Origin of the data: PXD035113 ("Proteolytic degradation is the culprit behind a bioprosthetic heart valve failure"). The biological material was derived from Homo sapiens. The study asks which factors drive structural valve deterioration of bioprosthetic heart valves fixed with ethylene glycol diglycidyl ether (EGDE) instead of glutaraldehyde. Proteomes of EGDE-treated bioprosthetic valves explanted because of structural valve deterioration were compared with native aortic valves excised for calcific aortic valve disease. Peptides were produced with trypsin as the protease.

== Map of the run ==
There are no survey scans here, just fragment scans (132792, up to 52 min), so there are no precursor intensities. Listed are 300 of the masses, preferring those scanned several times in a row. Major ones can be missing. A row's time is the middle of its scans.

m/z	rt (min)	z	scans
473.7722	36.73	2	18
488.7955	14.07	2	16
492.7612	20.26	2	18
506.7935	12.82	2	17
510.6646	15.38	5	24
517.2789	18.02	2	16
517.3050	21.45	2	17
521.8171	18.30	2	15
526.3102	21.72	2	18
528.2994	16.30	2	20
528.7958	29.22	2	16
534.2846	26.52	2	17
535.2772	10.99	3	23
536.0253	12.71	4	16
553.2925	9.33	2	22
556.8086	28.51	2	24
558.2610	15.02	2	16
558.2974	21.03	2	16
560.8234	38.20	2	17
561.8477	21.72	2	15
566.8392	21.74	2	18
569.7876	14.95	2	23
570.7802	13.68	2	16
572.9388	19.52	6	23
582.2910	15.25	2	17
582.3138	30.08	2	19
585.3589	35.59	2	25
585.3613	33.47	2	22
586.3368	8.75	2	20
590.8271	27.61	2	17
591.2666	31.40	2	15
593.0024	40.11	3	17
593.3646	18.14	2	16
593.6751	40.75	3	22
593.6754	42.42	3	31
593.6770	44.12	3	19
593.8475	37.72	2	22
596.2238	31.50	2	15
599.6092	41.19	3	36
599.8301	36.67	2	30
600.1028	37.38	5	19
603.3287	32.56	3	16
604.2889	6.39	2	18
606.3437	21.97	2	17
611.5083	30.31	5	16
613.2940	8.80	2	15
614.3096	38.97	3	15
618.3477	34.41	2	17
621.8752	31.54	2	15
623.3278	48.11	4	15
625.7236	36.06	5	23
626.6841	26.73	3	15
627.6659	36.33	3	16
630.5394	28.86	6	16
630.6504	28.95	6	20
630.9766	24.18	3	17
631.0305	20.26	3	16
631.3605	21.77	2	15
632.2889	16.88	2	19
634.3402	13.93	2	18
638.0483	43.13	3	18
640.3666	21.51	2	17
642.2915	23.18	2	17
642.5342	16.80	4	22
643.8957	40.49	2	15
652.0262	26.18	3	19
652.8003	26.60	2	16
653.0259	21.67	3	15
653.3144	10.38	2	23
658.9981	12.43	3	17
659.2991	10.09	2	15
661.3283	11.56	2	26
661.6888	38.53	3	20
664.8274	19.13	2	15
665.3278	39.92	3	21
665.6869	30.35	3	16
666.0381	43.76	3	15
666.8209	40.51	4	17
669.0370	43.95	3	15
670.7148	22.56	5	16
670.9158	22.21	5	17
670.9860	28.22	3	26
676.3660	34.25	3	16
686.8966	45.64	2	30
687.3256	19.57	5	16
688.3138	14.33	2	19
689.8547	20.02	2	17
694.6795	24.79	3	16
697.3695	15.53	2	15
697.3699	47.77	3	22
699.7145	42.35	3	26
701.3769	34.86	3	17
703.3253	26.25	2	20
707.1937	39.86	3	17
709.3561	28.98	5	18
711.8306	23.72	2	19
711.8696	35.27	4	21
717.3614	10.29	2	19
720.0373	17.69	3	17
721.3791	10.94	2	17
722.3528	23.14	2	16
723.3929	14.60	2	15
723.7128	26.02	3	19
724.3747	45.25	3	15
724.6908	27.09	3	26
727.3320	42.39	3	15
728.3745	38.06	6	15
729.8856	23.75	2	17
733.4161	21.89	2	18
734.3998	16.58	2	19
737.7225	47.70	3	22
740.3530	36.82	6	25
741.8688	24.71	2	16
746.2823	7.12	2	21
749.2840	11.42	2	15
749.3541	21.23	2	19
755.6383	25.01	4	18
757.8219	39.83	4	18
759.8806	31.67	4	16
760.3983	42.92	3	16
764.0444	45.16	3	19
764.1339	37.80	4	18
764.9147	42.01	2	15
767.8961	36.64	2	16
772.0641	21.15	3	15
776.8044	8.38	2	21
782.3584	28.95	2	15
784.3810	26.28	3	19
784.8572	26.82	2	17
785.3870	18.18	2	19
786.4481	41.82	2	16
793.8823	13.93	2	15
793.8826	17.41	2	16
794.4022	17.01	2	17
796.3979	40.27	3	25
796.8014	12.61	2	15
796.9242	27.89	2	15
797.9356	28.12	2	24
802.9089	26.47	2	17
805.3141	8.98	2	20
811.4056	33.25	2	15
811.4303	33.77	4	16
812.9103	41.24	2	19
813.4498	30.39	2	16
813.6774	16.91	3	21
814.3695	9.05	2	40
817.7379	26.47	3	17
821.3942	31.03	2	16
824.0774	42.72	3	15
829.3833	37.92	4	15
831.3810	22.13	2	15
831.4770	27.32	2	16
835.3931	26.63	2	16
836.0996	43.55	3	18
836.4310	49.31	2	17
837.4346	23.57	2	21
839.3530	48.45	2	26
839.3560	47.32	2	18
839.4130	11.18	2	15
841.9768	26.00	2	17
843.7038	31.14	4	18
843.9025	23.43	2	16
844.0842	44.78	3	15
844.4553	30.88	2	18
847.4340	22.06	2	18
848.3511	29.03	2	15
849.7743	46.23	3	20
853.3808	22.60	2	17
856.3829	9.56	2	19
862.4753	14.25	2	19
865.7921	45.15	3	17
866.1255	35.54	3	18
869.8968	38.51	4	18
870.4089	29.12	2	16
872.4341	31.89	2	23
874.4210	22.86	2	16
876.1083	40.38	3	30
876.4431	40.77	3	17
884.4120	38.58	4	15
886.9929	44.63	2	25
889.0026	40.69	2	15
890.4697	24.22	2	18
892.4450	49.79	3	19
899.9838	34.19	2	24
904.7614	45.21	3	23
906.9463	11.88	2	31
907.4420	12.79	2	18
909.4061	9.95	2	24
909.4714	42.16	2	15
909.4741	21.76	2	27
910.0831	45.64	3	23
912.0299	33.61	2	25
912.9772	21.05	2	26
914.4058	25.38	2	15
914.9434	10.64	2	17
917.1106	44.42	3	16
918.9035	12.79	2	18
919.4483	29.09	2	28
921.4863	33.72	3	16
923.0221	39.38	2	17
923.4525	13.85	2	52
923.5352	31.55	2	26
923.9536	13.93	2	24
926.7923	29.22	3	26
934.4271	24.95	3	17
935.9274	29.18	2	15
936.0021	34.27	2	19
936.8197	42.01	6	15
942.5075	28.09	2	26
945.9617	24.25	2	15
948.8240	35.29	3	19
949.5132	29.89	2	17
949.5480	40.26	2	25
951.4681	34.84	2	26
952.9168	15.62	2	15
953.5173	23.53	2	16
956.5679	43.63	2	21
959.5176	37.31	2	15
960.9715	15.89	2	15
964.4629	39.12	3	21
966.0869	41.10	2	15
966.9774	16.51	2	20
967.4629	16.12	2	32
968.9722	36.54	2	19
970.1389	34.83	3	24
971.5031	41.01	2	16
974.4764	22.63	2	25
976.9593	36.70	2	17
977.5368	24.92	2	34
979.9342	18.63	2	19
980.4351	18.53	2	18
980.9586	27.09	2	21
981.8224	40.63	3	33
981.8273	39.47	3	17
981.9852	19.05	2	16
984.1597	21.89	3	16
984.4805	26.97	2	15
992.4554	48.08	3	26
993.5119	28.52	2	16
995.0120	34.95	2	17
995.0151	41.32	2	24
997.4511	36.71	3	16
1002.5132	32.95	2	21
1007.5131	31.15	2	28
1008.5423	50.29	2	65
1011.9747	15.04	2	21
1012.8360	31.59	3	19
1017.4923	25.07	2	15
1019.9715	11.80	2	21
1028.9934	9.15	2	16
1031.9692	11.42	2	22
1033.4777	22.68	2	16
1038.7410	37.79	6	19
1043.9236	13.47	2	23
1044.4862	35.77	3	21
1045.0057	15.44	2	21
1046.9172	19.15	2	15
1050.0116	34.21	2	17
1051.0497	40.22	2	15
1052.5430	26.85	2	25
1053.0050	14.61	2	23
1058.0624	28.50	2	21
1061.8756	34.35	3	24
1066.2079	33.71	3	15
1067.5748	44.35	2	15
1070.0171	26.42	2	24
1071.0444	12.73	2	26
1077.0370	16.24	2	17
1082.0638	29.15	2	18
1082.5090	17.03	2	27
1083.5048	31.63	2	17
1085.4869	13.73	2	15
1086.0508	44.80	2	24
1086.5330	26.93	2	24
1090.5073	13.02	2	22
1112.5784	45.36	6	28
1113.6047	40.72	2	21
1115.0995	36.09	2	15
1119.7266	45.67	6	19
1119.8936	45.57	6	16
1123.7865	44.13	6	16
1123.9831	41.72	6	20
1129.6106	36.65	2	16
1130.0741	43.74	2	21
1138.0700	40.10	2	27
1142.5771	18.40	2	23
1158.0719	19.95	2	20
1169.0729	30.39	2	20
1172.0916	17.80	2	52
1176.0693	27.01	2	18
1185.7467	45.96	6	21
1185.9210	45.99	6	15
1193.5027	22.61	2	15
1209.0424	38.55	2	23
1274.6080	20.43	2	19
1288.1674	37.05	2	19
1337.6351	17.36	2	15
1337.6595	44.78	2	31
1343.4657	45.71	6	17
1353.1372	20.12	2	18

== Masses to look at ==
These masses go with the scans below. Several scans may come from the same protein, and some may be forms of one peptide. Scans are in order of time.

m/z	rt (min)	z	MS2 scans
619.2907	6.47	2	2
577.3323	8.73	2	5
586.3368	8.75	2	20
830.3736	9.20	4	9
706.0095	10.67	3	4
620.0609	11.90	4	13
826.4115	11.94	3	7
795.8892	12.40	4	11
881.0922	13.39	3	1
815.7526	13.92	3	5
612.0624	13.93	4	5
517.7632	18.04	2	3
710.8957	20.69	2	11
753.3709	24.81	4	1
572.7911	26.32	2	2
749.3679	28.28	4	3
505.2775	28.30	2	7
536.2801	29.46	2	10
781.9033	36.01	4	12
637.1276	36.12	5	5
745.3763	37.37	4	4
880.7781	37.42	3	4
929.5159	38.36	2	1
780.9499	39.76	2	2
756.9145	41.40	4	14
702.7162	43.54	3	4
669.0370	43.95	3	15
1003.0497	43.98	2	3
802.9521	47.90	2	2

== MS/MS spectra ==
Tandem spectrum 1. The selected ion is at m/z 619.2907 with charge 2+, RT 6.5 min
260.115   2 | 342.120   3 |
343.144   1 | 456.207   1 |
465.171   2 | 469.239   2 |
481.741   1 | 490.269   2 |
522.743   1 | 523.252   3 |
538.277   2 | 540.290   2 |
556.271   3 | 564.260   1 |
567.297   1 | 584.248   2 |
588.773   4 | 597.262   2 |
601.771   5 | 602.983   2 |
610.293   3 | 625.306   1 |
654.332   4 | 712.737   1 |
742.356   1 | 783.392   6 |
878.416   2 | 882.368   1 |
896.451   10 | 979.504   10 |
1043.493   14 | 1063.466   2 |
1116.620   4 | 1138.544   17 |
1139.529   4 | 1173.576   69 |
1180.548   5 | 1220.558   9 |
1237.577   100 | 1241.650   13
Peak assignments:
342.120,b3
523.252,y4-NH3
540.290,y4
584.248,b5
610.293,p-H2O(2+)
654.332,y5
896.451,y7
1043.493,y8
1063.466,b9
1180.548,y9
1237.577,p
Likeliest peptide: GHM(ox)LENHVER (confidence 90%)
Protein: Inter-alpha-trypsin inhibitor heavy chain H1 (ITIH1, P19827)

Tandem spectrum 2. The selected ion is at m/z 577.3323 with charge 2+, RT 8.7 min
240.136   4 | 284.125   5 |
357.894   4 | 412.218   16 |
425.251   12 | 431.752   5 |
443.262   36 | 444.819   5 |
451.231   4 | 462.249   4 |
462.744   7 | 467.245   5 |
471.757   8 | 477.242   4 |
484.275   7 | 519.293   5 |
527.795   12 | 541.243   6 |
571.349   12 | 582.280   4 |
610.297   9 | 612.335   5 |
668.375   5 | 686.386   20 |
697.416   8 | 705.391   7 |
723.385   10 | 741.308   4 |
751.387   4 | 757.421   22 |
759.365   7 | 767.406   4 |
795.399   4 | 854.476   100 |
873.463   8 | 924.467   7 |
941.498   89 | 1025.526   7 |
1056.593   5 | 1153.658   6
Peak assignments:
284.125,int(PAD)
412.218,int(PADK)
425.251,y4-H2O
443.262,y4
462.249,y9-H2O(2+)
462.744,y9-NH3(2+)
519.293,y10-NH3(2+)
527.795,y10(2+)
571.349,y5
668.375,y6-H2O
686.386,y6
757.421,y7
854.476,y8
924.467,y9-NH3
941.498,y9
1153.658,p
Likeliest peptide: VLSPADKT(-h2o)NVK (confidence 85%)
Protein: Hemoglobin subunit alpha (HBA1, P69905) (or a close relative)

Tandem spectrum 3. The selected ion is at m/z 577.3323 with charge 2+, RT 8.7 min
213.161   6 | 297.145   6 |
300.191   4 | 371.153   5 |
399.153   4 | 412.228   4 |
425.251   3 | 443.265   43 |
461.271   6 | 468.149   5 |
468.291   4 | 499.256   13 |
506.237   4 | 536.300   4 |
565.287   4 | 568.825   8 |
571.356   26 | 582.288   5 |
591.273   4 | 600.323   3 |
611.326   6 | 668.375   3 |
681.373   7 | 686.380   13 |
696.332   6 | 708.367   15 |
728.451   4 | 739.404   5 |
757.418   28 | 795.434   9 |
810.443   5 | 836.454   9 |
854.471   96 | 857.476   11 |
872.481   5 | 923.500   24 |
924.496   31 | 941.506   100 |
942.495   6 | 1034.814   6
The same neutral mass and time as scan 2, whose y4, y5, y6, y7, y8 and y9 recur. So this is probably the same peptide, although on its own this scan gives no match.
Peak assignments: none
Likeliest peptide: unassigned

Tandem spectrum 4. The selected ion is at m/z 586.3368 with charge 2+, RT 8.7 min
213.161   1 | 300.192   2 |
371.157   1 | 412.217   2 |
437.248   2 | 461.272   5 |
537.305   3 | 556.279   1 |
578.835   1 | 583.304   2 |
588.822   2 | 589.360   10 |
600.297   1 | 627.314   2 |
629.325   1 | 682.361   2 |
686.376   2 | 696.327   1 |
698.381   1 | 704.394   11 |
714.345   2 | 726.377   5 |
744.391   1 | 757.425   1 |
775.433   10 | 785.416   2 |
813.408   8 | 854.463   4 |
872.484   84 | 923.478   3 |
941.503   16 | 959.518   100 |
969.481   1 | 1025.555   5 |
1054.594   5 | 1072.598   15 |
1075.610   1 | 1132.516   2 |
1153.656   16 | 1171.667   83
Compared with scan 2, this peptide measures about 18.01 Da heavier. Moved by the same mass: that scan's y4 to 461.272, y5 to 589.360, y6 to 704.394, y7 to 775.433, y8 to 872.484.
Peak assignments:
213.161,b2
300.192,b3
371.157,int(SPAD)
412.217,int(PADK)
461.272,y4
583.304,b6
589.360,y5
627.314,int(PADKTN)
686.376,y6-H2O
704.394,y6
757.425,y7-H2O
775.433,y7
854.463,y8-H2O
872.484,y8
941.503,y9-H2O
959.518,y9
1025.555,b10
1054.594,y10-H2O
1072.598,y10
1171.667,p
Likeliest peptide: VLSPADKTNVK (confidence 99%)
Protein: Hemoglobin subunit alpha (HBA1, P69905) (or a close relative)

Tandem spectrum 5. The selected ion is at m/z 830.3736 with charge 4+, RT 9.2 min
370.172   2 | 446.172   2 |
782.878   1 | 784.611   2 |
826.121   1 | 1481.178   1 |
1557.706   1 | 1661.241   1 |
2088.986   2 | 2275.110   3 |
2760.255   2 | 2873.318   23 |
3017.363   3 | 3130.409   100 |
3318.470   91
Peak assignments:
446.172,b5
782.878,y16(2+)
826.121,p-NH3(4+)
1557.706,y34(2+)
2088.986,y22
2760.255,y30
2873.318,y31
3017.363,y33
3318.470,p
Likeliest peptide: GM(ox)PGSP(ox)GGP(ox)GSDGKP(ox)GPP(ox)GSQGESGRP(ox)GP(ox)PGPSGPR (confidence 15%); else GM(ox)PGSP(ox)GGP(ox)GSDGKP(ox)GP(ox)PGSQGESGRP(ox)GPP(ox)GPSGPR (confidence 15%)
Protein: Collagen alpha-1(III) chain (COL3A1, P02461), if the peptide is right

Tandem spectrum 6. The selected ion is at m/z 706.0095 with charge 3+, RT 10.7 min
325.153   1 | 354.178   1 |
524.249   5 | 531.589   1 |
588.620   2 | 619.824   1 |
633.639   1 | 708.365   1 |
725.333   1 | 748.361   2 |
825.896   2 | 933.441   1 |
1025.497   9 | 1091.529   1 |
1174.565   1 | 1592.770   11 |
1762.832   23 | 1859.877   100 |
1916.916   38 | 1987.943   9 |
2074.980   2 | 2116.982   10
Peak assignments:
354.178,b5
524.249,b7
748.361,y16(2+)
1592.770,y17
1762.832,y19
1859.877,y20
1916.916,y21
1987.943,y22
Likeliest peptide: GAAGPP(ox)GPPGAAGTPGLQGMPGER (confidence 40%)
Protein: Collagen alpha-1(III) chain (COL3A1, P02461), if the peptide is right

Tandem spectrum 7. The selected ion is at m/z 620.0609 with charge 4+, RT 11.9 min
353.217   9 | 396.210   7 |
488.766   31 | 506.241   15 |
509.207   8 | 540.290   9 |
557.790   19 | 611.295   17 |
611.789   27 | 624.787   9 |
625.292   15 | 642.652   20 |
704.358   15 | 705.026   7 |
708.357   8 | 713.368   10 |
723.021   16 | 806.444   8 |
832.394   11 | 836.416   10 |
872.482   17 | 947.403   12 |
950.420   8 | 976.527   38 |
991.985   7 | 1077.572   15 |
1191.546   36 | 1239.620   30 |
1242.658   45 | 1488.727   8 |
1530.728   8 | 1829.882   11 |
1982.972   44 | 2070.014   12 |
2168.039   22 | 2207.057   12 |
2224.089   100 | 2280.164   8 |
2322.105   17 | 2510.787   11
Peak assignments:
488.766,y10(2+)
642.652,y20(3+)
708.357,y15(2+)
723.021,y23(3+)
806.444,y8
976.527,y10
991.985,y21(2+)
1239.620,y13-H2O
1530.728,y16
1982.972,y21
2070.014,y22
2207.057,y24-NH3
2224.089,y24
Likeliest peptide: GPVGPSGPP(ox)GKDGTSGHP(ox)GPIGPP(ox)GPR (confidence 30%)
Protein: Collagen alpha-1(III) chain (COL3A1, P02461), if the peptide is right

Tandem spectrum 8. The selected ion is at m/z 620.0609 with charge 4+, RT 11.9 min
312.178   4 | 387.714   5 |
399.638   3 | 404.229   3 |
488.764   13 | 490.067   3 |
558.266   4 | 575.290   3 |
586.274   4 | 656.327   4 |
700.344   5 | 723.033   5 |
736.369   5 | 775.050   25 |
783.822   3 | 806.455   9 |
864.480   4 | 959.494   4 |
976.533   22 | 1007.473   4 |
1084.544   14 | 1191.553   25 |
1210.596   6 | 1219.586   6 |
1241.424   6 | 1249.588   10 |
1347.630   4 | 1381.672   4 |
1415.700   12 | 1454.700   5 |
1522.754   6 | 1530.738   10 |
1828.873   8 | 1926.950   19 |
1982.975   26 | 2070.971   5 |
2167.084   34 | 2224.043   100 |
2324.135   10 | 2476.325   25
Peak assignments:
488.764,y10(2+)
723.033,y23(3+)
775.050,y25(3+)
806.455,y8
959.494,y10-NH3
976.533,y10
1210.596,y26(2+)
1347.630,b16-NH3
1415.700,y15
1530.738,y16
1828.873,y19
1982.975,y21
2167.084,y23
2224.043,y24
Likeliest peptide: GPVGPSGPP(ox)GKDGTSGHP(ox)GPIGPP(ox)GPR (confidence 30%)
Protein: Collagen alpha-1(III) chain (COL3A1, P02461), if the peptide is right

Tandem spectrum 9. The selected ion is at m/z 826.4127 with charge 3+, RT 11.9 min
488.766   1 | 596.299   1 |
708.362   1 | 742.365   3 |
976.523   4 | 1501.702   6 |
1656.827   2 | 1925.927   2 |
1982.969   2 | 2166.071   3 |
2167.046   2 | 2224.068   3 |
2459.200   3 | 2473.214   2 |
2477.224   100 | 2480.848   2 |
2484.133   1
Peak assignments:
488.766,y10(2+)
708.362,y15(2+)
976.523,y10
1501.702,b17
1925.927,y20
1982.969,y21
2167.046,y23
2224.068,y24
2477.224,p
Likeliest peptide: GPVGPSGPP(ox)GKDGTSGHP(ox)GPIGPP(ox)GPR (confidence 25%)
Protein: Collagen alpha-1(III) chain (COL3A1, P02461), if the peptide is right

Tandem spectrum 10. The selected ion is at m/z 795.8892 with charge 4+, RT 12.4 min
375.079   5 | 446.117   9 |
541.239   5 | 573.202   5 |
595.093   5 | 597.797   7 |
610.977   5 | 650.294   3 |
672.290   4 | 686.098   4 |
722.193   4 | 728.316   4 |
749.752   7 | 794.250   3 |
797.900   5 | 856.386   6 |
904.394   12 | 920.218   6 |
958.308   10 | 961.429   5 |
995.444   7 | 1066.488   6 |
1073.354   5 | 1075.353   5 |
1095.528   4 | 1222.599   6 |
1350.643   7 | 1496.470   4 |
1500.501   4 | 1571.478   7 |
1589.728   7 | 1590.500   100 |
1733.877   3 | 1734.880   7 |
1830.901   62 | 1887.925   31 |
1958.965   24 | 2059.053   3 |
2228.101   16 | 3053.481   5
Peak assignments:
610.977,y20(3+)
856.386,b10
1066.488,b12
1350.643,b16
1733.877,y19
1830.901,y20
1887.925,y21
1958.965,y22
2228.101,y25
Likeliest peptide: GAP(ox)GEKGEGGPP(ox)GVAGPP(ox)GGSGPAGPP(ox)GPQGVKGER (confidence 25%)
Protein: Collagen alpha-1(III) chain (COL3A1, P02461), if the peptide is right

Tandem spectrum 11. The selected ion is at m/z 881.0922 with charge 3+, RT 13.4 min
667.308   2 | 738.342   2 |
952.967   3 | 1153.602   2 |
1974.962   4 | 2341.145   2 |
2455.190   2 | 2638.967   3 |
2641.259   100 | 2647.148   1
Peak assignments:
667.308,b8
738.342,b9
1153.602,y11
1974.962,y22
2341.145,y26
2455.190,y28
2641.259,p
Likeliest peptide: GEGGPP(ox)GVAGPP(ox)GGSGPAGP(ox)P(ox)GPQGVKGER (confidence 15%); else GEGGPP(ox)GVAGPP(ox)GGSGPAGPP(ox)GP(ox)QGVKGER (confidence 15%)
Protein: Collagen alpha-1(III) chain (COL3A1, P02461), if the peptide is right

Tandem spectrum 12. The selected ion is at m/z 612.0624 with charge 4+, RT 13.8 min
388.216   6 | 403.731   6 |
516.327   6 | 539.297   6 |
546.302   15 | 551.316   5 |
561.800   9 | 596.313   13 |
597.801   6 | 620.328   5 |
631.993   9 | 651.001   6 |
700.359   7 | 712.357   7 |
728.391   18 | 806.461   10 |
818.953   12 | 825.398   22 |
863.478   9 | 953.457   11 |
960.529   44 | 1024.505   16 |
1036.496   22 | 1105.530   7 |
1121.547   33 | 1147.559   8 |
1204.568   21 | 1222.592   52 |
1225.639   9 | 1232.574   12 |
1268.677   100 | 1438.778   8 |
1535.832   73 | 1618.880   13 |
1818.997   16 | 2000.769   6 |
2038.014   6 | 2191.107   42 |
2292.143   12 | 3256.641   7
Peak assignments:
403.731,y8(2+)
539.297,y5
596.313,y6
631.993,y20(3+)
651.001,y21(3+)
700.359,y15(2+)
712.357,y23(3+)
806.461,y8
863.478,y9
960.529,y10
2038.014,y22
Likeliest peptide: GPVGPSGPPGKDGTSGHPGPIGPP(ox)GPR (confidence 35%)
Protein: Collagen alpha-1(III) chain (COL3A1, P02461), if the peptide is right

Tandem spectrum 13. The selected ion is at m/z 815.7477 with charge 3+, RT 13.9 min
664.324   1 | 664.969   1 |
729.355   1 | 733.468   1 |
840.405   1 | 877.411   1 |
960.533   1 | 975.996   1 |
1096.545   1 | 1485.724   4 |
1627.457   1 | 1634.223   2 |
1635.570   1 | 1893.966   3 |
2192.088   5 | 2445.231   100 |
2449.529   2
Peak assignments:
960.533,y10
975.996,y21(2+)
1096.545,y24(2+)
1485.724,b17
1893.966,y20
2192.088,y24
2445.231,p
Likeliest peptide: GPVGPSGPPGKDGTSGHP(ox)GPIGPPGPR (confidence 15%); else GPVGPSGPPGKDGTSGHPGPIGPP(ox)GPR (confidence 15%)
Protein: Collagen alpha-1(III) chain (COL3A1, P02461), if the peptide is right

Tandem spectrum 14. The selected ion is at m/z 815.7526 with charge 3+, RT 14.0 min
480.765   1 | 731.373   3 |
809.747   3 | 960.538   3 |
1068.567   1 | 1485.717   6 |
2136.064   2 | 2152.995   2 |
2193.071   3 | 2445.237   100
Peak assignments:
480.765,y10(2+)
809.747,p-H2O(3+)
960.538,y10
1485.717,b17
2445.237,p
Likeliest peptide: GPVGPSGPPGKDGTSGHP(ox)GPIGPPGPR (confidence 15%); else GPVGPSGPPGKDGTSGHPGPIGPP(ox)GPR (confidence 15%)
Protein: Collagen alpha-1(III) chain (COL3A1, P02461), if the peptide is right

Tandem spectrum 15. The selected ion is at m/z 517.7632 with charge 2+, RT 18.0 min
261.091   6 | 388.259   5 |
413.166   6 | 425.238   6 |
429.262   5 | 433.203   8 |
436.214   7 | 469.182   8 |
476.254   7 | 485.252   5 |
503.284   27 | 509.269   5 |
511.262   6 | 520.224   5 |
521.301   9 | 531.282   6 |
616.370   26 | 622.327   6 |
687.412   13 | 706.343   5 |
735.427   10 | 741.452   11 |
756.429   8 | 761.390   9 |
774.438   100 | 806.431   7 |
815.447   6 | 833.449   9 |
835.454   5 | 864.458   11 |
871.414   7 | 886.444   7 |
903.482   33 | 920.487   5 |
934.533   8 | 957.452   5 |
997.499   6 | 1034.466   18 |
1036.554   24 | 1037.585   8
Peak assignments:
261.091,b2
388.259,y3
503.284,y4
616.370,y5
687.412,y6
756.429,y7-H2O
774.438,y7
903.482,y8
Likeliest peptide: MESALDQLK (confidence 99%)
Protein: Transaldolase (TALDO1, P37837)

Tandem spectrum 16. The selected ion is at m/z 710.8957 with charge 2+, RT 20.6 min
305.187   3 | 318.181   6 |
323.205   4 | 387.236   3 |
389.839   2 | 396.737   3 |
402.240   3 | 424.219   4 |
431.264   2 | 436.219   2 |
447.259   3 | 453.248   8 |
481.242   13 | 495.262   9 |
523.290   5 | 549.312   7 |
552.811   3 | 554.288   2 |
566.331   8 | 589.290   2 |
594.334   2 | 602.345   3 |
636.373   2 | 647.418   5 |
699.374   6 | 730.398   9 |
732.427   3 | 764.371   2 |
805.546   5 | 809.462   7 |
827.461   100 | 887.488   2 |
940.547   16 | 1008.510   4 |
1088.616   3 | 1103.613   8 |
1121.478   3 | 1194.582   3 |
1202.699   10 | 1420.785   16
Peak assignments:
305.187,y3
318.181,b3
447.259,int(AVYL)
453.248,a4
481.242,b4
523.290,int(PPKAE)
566.331,a5
594.334,b5
730.398,y7
809.462,y8-H2O
827.461,y8
940.547,y9
1103.613,y10
1202.699,y11
1420.785,p
Likeliest peptide: FAVYLPPKAETGK (confidence 99%)
Protein: S-formylglutathione hydrolase (ESD, P10768)

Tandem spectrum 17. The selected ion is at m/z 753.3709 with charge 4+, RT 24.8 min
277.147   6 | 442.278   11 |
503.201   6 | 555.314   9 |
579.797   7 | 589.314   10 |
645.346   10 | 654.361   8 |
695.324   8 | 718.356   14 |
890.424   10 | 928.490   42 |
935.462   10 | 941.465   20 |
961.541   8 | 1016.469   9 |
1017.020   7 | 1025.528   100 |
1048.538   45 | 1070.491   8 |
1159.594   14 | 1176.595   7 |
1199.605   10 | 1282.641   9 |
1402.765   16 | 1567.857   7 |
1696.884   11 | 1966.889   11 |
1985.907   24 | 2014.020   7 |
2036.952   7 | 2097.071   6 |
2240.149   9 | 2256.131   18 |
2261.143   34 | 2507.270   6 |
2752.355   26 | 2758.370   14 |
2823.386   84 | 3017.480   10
Peak assignments:
442.278,y4
555.314,int(PTIDK)
589.314,y5
654.361,y6-CH4SO
718.356,y6
928.490,y8
941.465,y26(3+)
961.541,y9-CH4SO
1159.594,y21-H2O(2+)
1985.907,b19
Likeliest peptide: GMADQDGLKPTIDKPSEDSPPLEM(ox)LGPR (confidence 90%)
Protein: Inter-alpha-trypsin inhibitor heavy chain H1 (ITIH1, P19827)

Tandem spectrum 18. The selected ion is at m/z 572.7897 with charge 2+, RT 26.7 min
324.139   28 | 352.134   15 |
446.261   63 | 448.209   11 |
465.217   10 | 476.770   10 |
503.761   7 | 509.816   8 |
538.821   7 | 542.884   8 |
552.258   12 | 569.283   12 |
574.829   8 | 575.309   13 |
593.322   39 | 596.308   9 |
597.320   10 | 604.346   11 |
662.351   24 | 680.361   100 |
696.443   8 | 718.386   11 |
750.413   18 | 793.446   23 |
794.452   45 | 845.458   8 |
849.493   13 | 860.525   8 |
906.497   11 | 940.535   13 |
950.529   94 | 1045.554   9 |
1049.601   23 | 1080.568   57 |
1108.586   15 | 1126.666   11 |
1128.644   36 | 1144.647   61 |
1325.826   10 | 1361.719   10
Peak assignments:
324.139,a2
352.134,b2
446.261,y4
465.217,b3
662.351,y6-H2O
680.361,y6
793.446,y7
Likeliest peptide: (cam)-M(ox)FLSFPTTK (confidence 70%)
Protein: Hemoglobin subunit alpha (HBA1, P69905) (or a close relative), if the peptide is right

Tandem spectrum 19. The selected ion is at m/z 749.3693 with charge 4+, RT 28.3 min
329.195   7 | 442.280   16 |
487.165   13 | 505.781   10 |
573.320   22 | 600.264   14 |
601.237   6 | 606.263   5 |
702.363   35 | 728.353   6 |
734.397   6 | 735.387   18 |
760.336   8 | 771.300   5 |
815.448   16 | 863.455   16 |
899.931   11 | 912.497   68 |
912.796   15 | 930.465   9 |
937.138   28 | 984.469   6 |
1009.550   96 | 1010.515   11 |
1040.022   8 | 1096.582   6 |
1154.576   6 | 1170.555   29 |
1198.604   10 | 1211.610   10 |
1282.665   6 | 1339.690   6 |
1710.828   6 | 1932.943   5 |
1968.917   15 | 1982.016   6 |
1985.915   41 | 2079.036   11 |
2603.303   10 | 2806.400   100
Compared with scan 17, the neutral mass is about 16.01 Da lighter. The peaks in common include that scan's b19 and y4. Moved by the same mass: that scan's y5 to 573.320, y6 to 702.363, y8 to 912.497.
Peak assignments:
329.195,y3
442.280,y4
573.320,y5
702.363,y6
771.300,b8-NH3
815.448,y7
912.497,y8
984.469,b19-H2O(2+)
1009.550,y9
1040.022,y19(2+)
1096.582,y10
1211.610,y11
1982.016,y18
1985.915,b19
2079.036,y19
2603.303,y24-NH3
2806.400,y26
Likeliest peptide: GMADQDGLKPTIDKPSEDSPPLEMLGPR (confidence 90%)
Protein: Inter-alpha-trypsin inhibitor heavy chain H1 (ITIH1, P19827)

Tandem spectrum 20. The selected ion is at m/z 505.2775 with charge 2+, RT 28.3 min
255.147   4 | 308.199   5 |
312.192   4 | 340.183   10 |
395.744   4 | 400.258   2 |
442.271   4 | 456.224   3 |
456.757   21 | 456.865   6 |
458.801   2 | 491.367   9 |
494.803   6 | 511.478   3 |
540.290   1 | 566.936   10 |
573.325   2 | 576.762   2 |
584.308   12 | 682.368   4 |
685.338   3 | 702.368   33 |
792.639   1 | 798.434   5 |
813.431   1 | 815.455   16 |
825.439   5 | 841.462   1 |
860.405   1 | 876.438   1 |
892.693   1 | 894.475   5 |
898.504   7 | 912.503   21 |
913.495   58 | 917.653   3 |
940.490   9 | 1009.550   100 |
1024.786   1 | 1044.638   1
Compared with scan 19, the neutral mass is about 1984.91 Da lighter. The peaks in common include that scan's y5, y6, y7 and y8.
Peak assignments:
255.147,y2-NH3
308.199,b3
456.757,y8(2+)
573.325,y5
685.338,y6-NH3
702.368,y6
798.434,y7-NH3
815.455,y7
912.503,y8
Likeliest peptide: PPLEMLGPR (confidence 99%)
Protein: Inter-alpha-trypsin inhibitor heavy chain H1 (ITIH1, P19827)

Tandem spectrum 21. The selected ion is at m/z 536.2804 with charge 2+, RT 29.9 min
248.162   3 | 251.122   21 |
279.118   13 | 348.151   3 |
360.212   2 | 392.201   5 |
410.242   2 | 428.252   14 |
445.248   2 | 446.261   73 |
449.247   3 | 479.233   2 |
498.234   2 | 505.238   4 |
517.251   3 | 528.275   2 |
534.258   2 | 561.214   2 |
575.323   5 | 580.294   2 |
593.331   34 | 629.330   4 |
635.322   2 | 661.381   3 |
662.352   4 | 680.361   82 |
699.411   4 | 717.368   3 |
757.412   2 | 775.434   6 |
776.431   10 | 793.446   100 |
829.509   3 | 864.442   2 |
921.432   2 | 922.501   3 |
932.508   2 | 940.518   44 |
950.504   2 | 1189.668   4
Peak assignments:
248.162,y2
251.122,a2
279.118,b2
392.201,b3
428.252,y4-H2O
445.248,int(LSFP)
446.261,y4
479.233,b4
575.323,y5-H2O
593.331,y5
662.352,y6-H2O
680.361,y6
775.434,y7-H2O
793.446,y7
922.501,y8-H2O
940.518,y8
Likeliest peptide: MFLSFPTTK (confidence 99%)
Protein: Hemoglobin subunit alpha (HBA1, P69905) (or a close relative)

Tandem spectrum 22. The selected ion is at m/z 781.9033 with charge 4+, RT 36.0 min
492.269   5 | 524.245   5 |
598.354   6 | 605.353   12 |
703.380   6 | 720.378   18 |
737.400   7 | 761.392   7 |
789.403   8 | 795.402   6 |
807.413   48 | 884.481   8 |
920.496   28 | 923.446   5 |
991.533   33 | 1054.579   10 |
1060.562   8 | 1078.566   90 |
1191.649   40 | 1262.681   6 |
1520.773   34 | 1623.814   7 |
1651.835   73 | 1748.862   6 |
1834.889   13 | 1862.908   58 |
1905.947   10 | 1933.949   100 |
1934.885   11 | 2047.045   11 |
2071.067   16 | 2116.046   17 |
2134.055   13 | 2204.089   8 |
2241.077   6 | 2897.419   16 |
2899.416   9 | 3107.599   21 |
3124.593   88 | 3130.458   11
Peak assignments:
492.269,y4
598.354,b6
605.353,y5
703.380,b14(2+)
720.378,y6
737.400,y14(2+)
789.403,y7-H2O
807.413,y7
884.481,b9
920.496,y8
923.446,b18-NH3(2+)
991.533,y9
1054.579,b11
1060.562,y10-H2O
1078.566,y10
1191.649,b12
1262.681,y12
1520.773,b15
1623.814,a16
1651.835,b16
1748.862,b17
1834.889,y17
1862.908,b18
1905.947,a19
1933.949,b19
2047.045,b20
2116.046,b21-H2O
2134.055,b21
2897.419,y28
3124.593,p
Likeliest peptide: KVADALTNAVAHVDDMPNALSALSDLHAHK (confidence 99%)
Protein: Hemoglobin subunit alpha (HBA1, P69905) (or a close relative)

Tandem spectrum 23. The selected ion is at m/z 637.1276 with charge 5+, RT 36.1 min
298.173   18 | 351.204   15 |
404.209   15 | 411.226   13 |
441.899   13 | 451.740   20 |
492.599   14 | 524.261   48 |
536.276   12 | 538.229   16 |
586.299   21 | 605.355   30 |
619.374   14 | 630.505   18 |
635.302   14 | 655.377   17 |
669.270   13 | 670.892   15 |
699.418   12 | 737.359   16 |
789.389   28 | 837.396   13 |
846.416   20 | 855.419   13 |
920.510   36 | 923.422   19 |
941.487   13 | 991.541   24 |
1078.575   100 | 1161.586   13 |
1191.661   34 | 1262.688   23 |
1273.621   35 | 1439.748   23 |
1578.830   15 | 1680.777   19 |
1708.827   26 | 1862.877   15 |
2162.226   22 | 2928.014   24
Peak assignments:
404.209,y7(2+)
451.740,y8-H2O(2+)
605.355,y5
655.377,b6
789.389,b15(2+)
846.416,b16-NH3(2+)
920.510,y8
941.487,b9
991.541,y9
1078.575,y10
1191.661,y11
1262.688,y12
1708.827,b16
Likeliest peptide: (cam)-KVADALTNAVAHVDDMPNALSALSDLHAHK (confidence 20%); else K(cam)VADALTNAVAHVDDMPNALSALSDLHAHK (confidence 10%); else KVAD(cam)ALTNAVAHVDDMPNALSALSDLHAHK (confidence 5%)
Protein: Hemoglobin subunit alpha (HBA1, P69905) (or a close relative), if the peptide is right

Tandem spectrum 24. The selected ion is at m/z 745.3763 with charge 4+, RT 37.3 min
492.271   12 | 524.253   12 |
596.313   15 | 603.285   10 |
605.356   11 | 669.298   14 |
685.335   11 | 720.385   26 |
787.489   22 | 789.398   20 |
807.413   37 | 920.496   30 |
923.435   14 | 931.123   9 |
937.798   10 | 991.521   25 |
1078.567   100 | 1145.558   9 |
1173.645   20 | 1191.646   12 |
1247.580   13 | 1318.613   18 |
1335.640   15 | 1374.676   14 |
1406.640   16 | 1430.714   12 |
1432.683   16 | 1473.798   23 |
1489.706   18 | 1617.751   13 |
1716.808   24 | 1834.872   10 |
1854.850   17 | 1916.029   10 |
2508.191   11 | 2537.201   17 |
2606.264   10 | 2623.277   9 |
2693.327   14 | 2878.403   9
Peak assignments:
492.271,y4
605.356,y5
720.385,y6
789.398,y7-H2O
807.413,y7
920.496,y8
991.521,y9
1078.567,y10
1173.645,y11-H2O
1191.646,y11
1374.676,b14
1473.798,y14
1716.808,b17
1834.872,y17
2606.264,b26-H2O
2693.327,y26
Likeliest peptide: VADALT(-h2o)NAVAHVDDMPNALSALSDLHAHK (confidence 20%); else VAD(-h2o)ALTNAVAHVDDMPNALSALSDLHAHK (confidence 10%)
Protein: Hemoglobin subunit alpha (HBA1, P69905) (or a close relative), if the peptide is right

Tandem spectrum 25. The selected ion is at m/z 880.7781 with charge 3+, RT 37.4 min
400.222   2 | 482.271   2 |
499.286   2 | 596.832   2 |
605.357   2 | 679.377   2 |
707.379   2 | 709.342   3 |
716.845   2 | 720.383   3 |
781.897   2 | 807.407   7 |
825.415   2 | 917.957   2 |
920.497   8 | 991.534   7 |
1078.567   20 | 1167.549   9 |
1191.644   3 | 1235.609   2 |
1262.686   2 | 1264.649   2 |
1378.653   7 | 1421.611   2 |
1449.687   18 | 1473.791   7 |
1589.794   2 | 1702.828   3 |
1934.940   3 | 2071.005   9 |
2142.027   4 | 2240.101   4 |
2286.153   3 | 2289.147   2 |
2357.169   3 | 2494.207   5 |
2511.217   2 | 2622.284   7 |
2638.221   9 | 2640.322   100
Against scan 22, this peptide measures about 484.27 Da lighter. Recurring here: that scan's y5, y6, y7, y8, y9, y10 and y12. Shifted by that mass: that scan's b12 to 707.379 (b7 here), b16 to 1167.549 (b11 here), b18 to 1378.653 (b13 here), b19 to 1449.687 (b14 here).
Peak assignments:
400.222,b4
499.286,b5
605.357,y5
707.379,b7
720.383,y6
781.897,b15(2+)
807.407,y7
825.415,b16(2+)
917.957,y17(2+)
920.497,y8
991.534,y9
1078.567,y10
1167.549,b11
1191.644,y11
1262.686,y12
1378.653,b13
1449.687,b14
1473.791,y14
1702.828,b17-H2O
2071.005,y19
2142.027,y20
2286.153,b22
2357.169,b23
2494.207,b24
2640.322,p
Likeliest peptide: LTNAVAHVDDMPNALSALSDLHAHK (confidence 99%)
Protein: Hemoglobin subunit alpha (HBA1, P69905) (or a close relative)

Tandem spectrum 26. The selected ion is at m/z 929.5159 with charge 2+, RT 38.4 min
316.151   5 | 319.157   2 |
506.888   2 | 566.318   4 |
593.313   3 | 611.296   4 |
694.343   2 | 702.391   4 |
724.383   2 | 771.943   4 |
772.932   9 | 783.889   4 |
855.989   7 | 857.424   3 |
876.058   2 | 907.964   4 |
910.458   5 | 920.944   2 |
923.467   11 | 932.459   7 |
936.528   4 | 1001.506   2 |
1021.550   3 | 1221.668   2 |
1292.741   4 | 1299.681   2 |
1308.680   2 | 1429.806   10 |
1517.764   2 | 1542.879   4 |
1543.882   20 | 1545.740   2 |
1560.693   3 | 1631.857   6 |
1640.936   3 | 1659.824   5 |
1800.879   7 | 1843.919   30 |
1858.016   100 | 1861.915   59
Peak assignments:
316.151,y3
611.296,b5
724.383,b6
771.943,b14(2+)
855.989,b16(2+)
936.528,b8
1292.741,b12
1429.806,b13
1542.879,b14
1631.857,y15
1858.016,p
Likeliest peptide: LLSHC(cam)LLVTLAAHLPAE (confidence 90%)
Protein: Hemoglobin subunit alpha (HBA1, P69905) (or a close relative)

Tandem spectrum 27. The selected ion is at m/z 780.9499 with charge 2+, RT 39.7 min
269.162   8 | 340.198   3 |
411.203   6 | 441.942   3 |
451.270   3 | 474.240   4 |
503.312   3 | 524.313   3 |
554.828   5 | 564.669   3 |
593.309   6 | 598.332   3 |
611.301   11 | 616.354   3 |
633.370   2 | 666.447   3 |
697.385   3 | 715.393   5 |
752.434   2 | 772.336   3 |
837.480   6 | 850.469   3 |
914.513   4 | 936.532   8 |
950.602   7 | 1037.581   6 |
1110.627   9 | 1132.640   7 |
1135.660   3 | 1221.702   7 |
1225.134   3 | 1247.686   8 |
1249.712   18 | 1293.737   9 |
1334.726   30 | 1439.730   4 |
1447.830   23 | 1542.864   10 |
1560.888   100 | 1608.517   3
Relative to scan 26, this peptide measures about 297.13 Da lighter. The peaks in common include that scan's b5 and b8. Moved by the same mass: scan 26's y15 to 1334.726 (y12 here).
Peak assignments:
269.162,y2
340.198,y3
451.270,b4
524.313,y5
611.301,b5
715.393,b13(2+)
837.480,b7
936.532,b8
950.602,y9
1037.581,b9
1110.627,y10
1132.640,b10-H2O
1221.702,b11
1247.686,y11
1334.726,y12
1447.830,y13
1560.888,p
Likeliest peptide: LLSHC(cam)LLVTLAAHL (confidence 99%)
Protein: Hemoglobin subunit alpha (HBA1, P69905) (or a close relative)

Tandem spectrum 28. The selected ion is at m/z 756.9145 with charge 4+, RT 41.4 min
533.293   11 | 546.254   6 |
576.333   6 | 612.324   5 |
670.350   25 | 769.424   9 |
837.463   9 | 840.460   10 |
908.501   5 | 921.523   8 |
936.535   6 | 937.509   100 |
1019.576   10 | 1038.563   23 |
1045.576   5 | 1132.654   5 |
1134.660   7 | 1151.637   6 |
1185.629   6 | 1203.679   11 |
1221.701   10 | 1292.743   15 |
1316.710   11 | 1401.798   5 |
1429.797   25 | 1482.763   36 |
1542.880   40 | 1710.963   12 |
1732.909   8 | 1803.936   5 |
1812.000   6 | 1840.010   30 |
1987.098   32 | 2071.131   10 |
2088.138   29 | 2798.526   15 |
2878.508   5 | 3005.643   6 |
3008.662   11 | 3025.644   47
Against scan 26, the neutral mass is about 1166.61 Da heavier. Recurring here: that scan's b8, b12, b13 and b14. Shifted by that mass: scan 26's y3 to 1482.763 (y14 here).
Peak assignments:
533.293,y5
546.254,int(PAEFT)
670.350,y6
769.424,y7
837.463,b7
840.460,y8
936.535,b8
937.509,y9
1019.576,b9-H2O
1038.563,y10
1132.654,b10-H2O
1185.629,y11
1203.679,b11-H2O
1221.701,b11
1292.743,b12
1316.710,b25-H2O(2+)
1401.798,a13
1429.797,b13
1482.763,y14
1542.880,b14
1710.963,b16
1732.909,y16
1803.936,y17
1840.010,b17
1987.098,b18
2071.131,y20-H2O
2088.138,b19
2878.508,b27
Likeliest peptide: LLSHC(cam)LLVTLAAHLPAEFTPAVHASLDK (confidence 99%)
Protein: Hemoglobin subunit alpha (HBA1, P69905) (or a close relative)

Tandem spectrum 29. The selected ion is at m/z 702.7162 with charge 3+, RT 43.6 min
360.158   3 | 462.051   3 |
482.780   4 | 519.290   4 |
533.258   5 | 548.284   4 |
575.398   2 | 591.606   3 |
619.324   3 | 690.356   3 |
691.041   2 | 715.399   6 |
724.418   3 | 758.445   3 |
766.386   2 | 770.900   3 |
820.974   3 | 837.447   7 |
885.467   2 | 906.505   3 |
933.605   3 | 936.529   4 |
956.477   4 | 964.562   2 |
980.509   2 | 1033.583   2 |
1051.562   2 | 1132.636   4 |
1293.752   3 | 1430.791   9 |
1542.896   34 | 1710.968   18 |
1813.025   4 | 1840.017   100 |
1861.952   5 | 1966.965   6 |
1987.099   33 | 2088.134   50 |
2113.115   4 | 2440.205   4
Against scan 28, this peptide measures about 918.50 Da lighter. The peaks in common include scan 28's b8, b14, b16, b17 and b18.
Peak assignments:
519.290,b9(2+)
715.399,b13(2+)
936.529,b8
956.477,y9
1051.562,y10-H2O
1132.636,b10-H2O
1542.896,b14
1710.968,b16
1840.017,b17
1861.952,y17-H2O
1987.099,b18
Likeliest peptide: LLSHC(cam)LLVTLAAHLPAEFT (confidence 90%)
Protein: Hemoglobin subunit alpha (HBA1, P69905) (or a close relative)

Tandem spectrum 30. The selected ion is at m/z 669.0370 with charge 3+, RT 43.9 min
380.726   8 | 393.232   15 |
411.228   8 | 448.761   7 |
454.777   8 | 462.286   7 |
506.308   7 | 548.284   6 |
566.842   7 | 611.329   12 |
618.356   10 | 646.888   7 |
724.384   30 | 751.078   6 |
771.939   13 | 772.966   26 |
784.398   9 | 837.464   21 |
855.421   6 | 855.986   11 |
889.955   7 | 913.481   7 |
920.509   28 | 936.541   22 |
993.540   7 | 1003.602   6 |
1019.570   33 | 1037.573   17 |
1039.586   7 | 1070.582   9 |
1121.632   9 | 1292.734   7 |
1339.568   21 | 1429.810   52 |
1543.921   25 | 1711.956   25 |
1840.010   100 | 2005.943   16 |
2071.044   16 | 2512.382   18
Compared with scan 29, this peptide measures about 101.04 Da lighter. The peaks in common include scan 29's b8 and b17. Shifted by that mass: scan 29's y9 to 855.421 (y8 here).
Peak assignments:
566.842,b10-H2O(2+)
724.384,b6
771.939,b14(2+)
784.398,y7
837.464,b7
855.421,y8
855.986,b16(2+)
889.955,y16(2+)
920.509,b17(2+)
936.541,b8
1019.570,b9-H2O
1037.573,b9
1292.734,b12
1429.810,b13
1840.010,b17
Likeliest peptide: LLSHC(cam)LLVTLAAHLPAEF (confidence 99%)
Protein: Hemoglobin subunit alpha (HBA1, P69905) (or a close relative)

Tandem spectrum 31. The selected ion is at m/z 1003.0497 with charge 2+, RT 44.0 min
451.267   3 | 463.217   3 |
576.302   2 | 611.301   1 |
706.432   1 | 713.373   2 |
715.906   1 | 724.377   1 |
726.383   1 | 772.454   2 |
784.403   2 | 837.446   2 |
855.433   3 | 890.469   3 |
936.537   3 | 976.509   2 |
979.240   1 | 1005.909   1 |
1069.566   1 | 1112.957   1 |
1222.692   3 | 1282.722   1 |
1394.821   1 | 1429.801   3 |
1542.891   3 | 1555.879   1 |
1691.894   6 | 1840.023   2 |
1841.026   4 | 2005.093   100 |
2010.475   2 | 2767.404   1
Same neutral mass as scan 30, at another charge and at about the same time. Recurring here: that scan's b6, b8, b13, b17, y7 and y8.
Peak assignments:
451.267,b4
463.217,y4
576.302,y5
611.301,b5
713.373,y6
724.377,b6
784.403,y7
837.446,y15-H2O(2+)
855.433,y8
936.537,b8
1069.566,y10
1394.821,y13
1429.801,b13
1542.891,b14
1691.894,y15
1840.023,b17
2005.093,p
Likeliest peptide: LLSHC(cam)LLVTLAAHLPAEF (confidence 99%)
Protein: Hemoglobin subunit alpha (HBA1, P69905) (or a close relative)

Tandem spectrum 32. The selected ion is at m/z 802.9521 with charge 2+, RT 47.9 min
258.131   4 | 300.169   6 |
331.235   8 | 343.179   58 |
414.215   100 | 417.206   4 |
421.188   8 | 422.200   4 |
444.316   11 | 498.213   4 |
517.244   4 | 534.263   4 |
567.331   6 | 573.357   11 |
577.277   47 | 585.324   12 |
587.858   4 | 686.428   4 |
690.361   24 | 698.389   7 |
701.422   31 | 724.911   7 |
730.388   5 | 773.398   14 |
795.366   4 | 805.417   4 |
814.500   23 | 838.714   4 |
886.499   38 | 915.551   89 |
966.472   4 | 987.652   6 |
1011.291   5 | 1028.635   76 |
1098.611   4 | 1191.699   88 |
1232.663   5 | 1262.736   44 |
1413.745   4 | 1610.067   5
Peak assignments:
331.235,y3
343.179,b2
414.215,b3
421.188,int(WAY)
444.316,y4
573.357,y5
577.277,b4
690.361,b5
701.422,y6
724.911,y12(2+)
773.398,b6-H2O
814.500,y7
915.551,y8
1028.635,y9
1191.699,y10
1262.736,y11
Likeliest peptide: (carb)-LWAYLTIQELLAK (confidence 90%)
Protein: Inter-alpha-trypsin inhibitor heavy chain H1 (ITIH1, P19827)

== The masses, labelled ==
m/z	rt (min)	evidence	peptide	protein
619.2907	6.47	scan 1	GHM(ox)LENHVER	ITIH1
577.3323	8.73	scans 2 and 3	VLSPADKT(-h2o)NVK	HBA1 (or a close relative)
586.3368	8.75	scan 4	VLSPADKTNVK	HBA1 (or a close relative)
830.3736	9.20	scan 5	GM(ox)PGSP(ox)GGP(ox)GSDGKP(ox)GPP(ox)GSQGESGRP(ox)GP(ox)PGPSGPR (only a guess)	COL3A1, if the peptide is right
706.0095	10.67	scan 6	GAAGPP(ox)GPPGAAGTPGLQGMPGER (only a guess)	COL3A1, if the peptide is right
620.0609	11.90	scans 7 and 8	GPVGPSGPP(ox)GKDGTSGHP(ox)GPIGPP(ox)GPR (only a guess)	COL3A1, if the peptide is right
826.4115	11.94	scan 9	GPVGPSGPP(ox)GKDGTSGHP(ox)GPIGPP(ox)GPR (only a guess)	COL3A1, if the peptide is right
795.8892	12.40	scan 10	GAP(ox)GEKGEGGPP(ox)GVAGPP(ox)GGSGPAGPP(ox)GPQGVKGER (only a guess)	COL3A1, if the peptide is right
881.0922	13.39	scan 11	GEGGPP(ox)GVAGPP(ox)GGSGPAGP(ox)P(ox)GPQGVKGER (only a guess)	COL3A1, if the peptide is right
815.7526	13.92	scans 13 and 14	GPVGPSGPPGKDGTSGHP(ox)GPIGPPGPR (only a guess)	COL3A1, if the peptide is right
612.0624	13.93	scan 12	GPVGPSGPPGKDGTSGHPGPIGPP(ox)GPR (only a guess)	COL3A1, if the peptide is right
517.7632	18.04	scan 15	MESALDQLK	TALDO1
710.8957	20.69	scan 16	FAVYLPPKAETGK	ESD
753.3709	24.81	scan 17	GMADQDGLKPTIDKPSEDSPPLEM(ox)LGPR	ITIH1
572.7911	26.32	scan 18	(cam)-M(ox)FLSFPTTK (uncertain)	HBA1 (or a close relative), if the peptide is right
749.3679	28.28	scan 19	GMADQDGLKPTIDKPSEDSPPLEMLGPR	ITIH1
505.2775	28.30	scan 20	PPLEMLGPR	ITIH1
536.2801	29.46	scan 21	MFLSFPTTK	HBA1 (or a close relative)
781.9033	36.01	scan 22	KVADALTNAVAHVDDMPNALSALSDLHAHK	HBA1 (or a close relative)
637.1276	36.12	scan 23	(cam)-KVADALTNAVAHVDDMPNALSALSDLHAHK (only a guess)	HBA1 (or a close relative), if the peptide is right
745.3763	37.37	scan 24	VADALT(-h2o)NAVAHVDDMPNALSALSDLHAHK (only a guess)	HBA1 (or a close relative), if the peptide is right
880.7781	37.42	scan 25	LTNAVAHVDDMPNALSALSDLHAHK	HBA1 (or a close relative)
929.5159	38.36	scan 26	LLSHC(cam)LLVTLAAHLPAE	HBA1 (or a close relative)
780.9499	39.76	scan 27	LLSHC(cam)LLVTLAAHL	HBA1 (or a close relative)
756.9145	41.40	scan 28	LLSHC(cam)LLVTLAAHLPAEFTPAVHASLDK	HBA1 (or a close relative)
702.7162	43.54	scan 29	LLSHC(cam)LLVTLAAHLPAEFT	HBA1 (or a close relative)
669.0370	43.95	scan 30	LLSHC(cam)LLVTLAAHLPAEF	HBA1 (or a close relative)
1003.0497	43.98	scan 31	LLSHC(cam)LLVTLAAHLPAEF	HBA1 (or a close relative)
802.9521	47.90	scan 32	(carb)-LWAYLTIQELLAK	ITIH1

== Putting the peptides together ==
- Scans 1, 17, 19, 20 and 32: 4 peptides of Inter-alpha-trypsin inhibitor heavy chain H1 (ITIH1, P19827). These scans cover residues 555-577 and 613-640 of its 911 residues.
- Scans 2, 4, 21, 22, 25, 26, 27, 28, 29, 30 and 31: 9 peptides of Hemoglobin subunit alpha (HBA1, P69905). These scans cover residues 2-12, 33-41, 62-91 and 101-128 of its 142 residues. Scans 18, 23 and 24 may belong here too.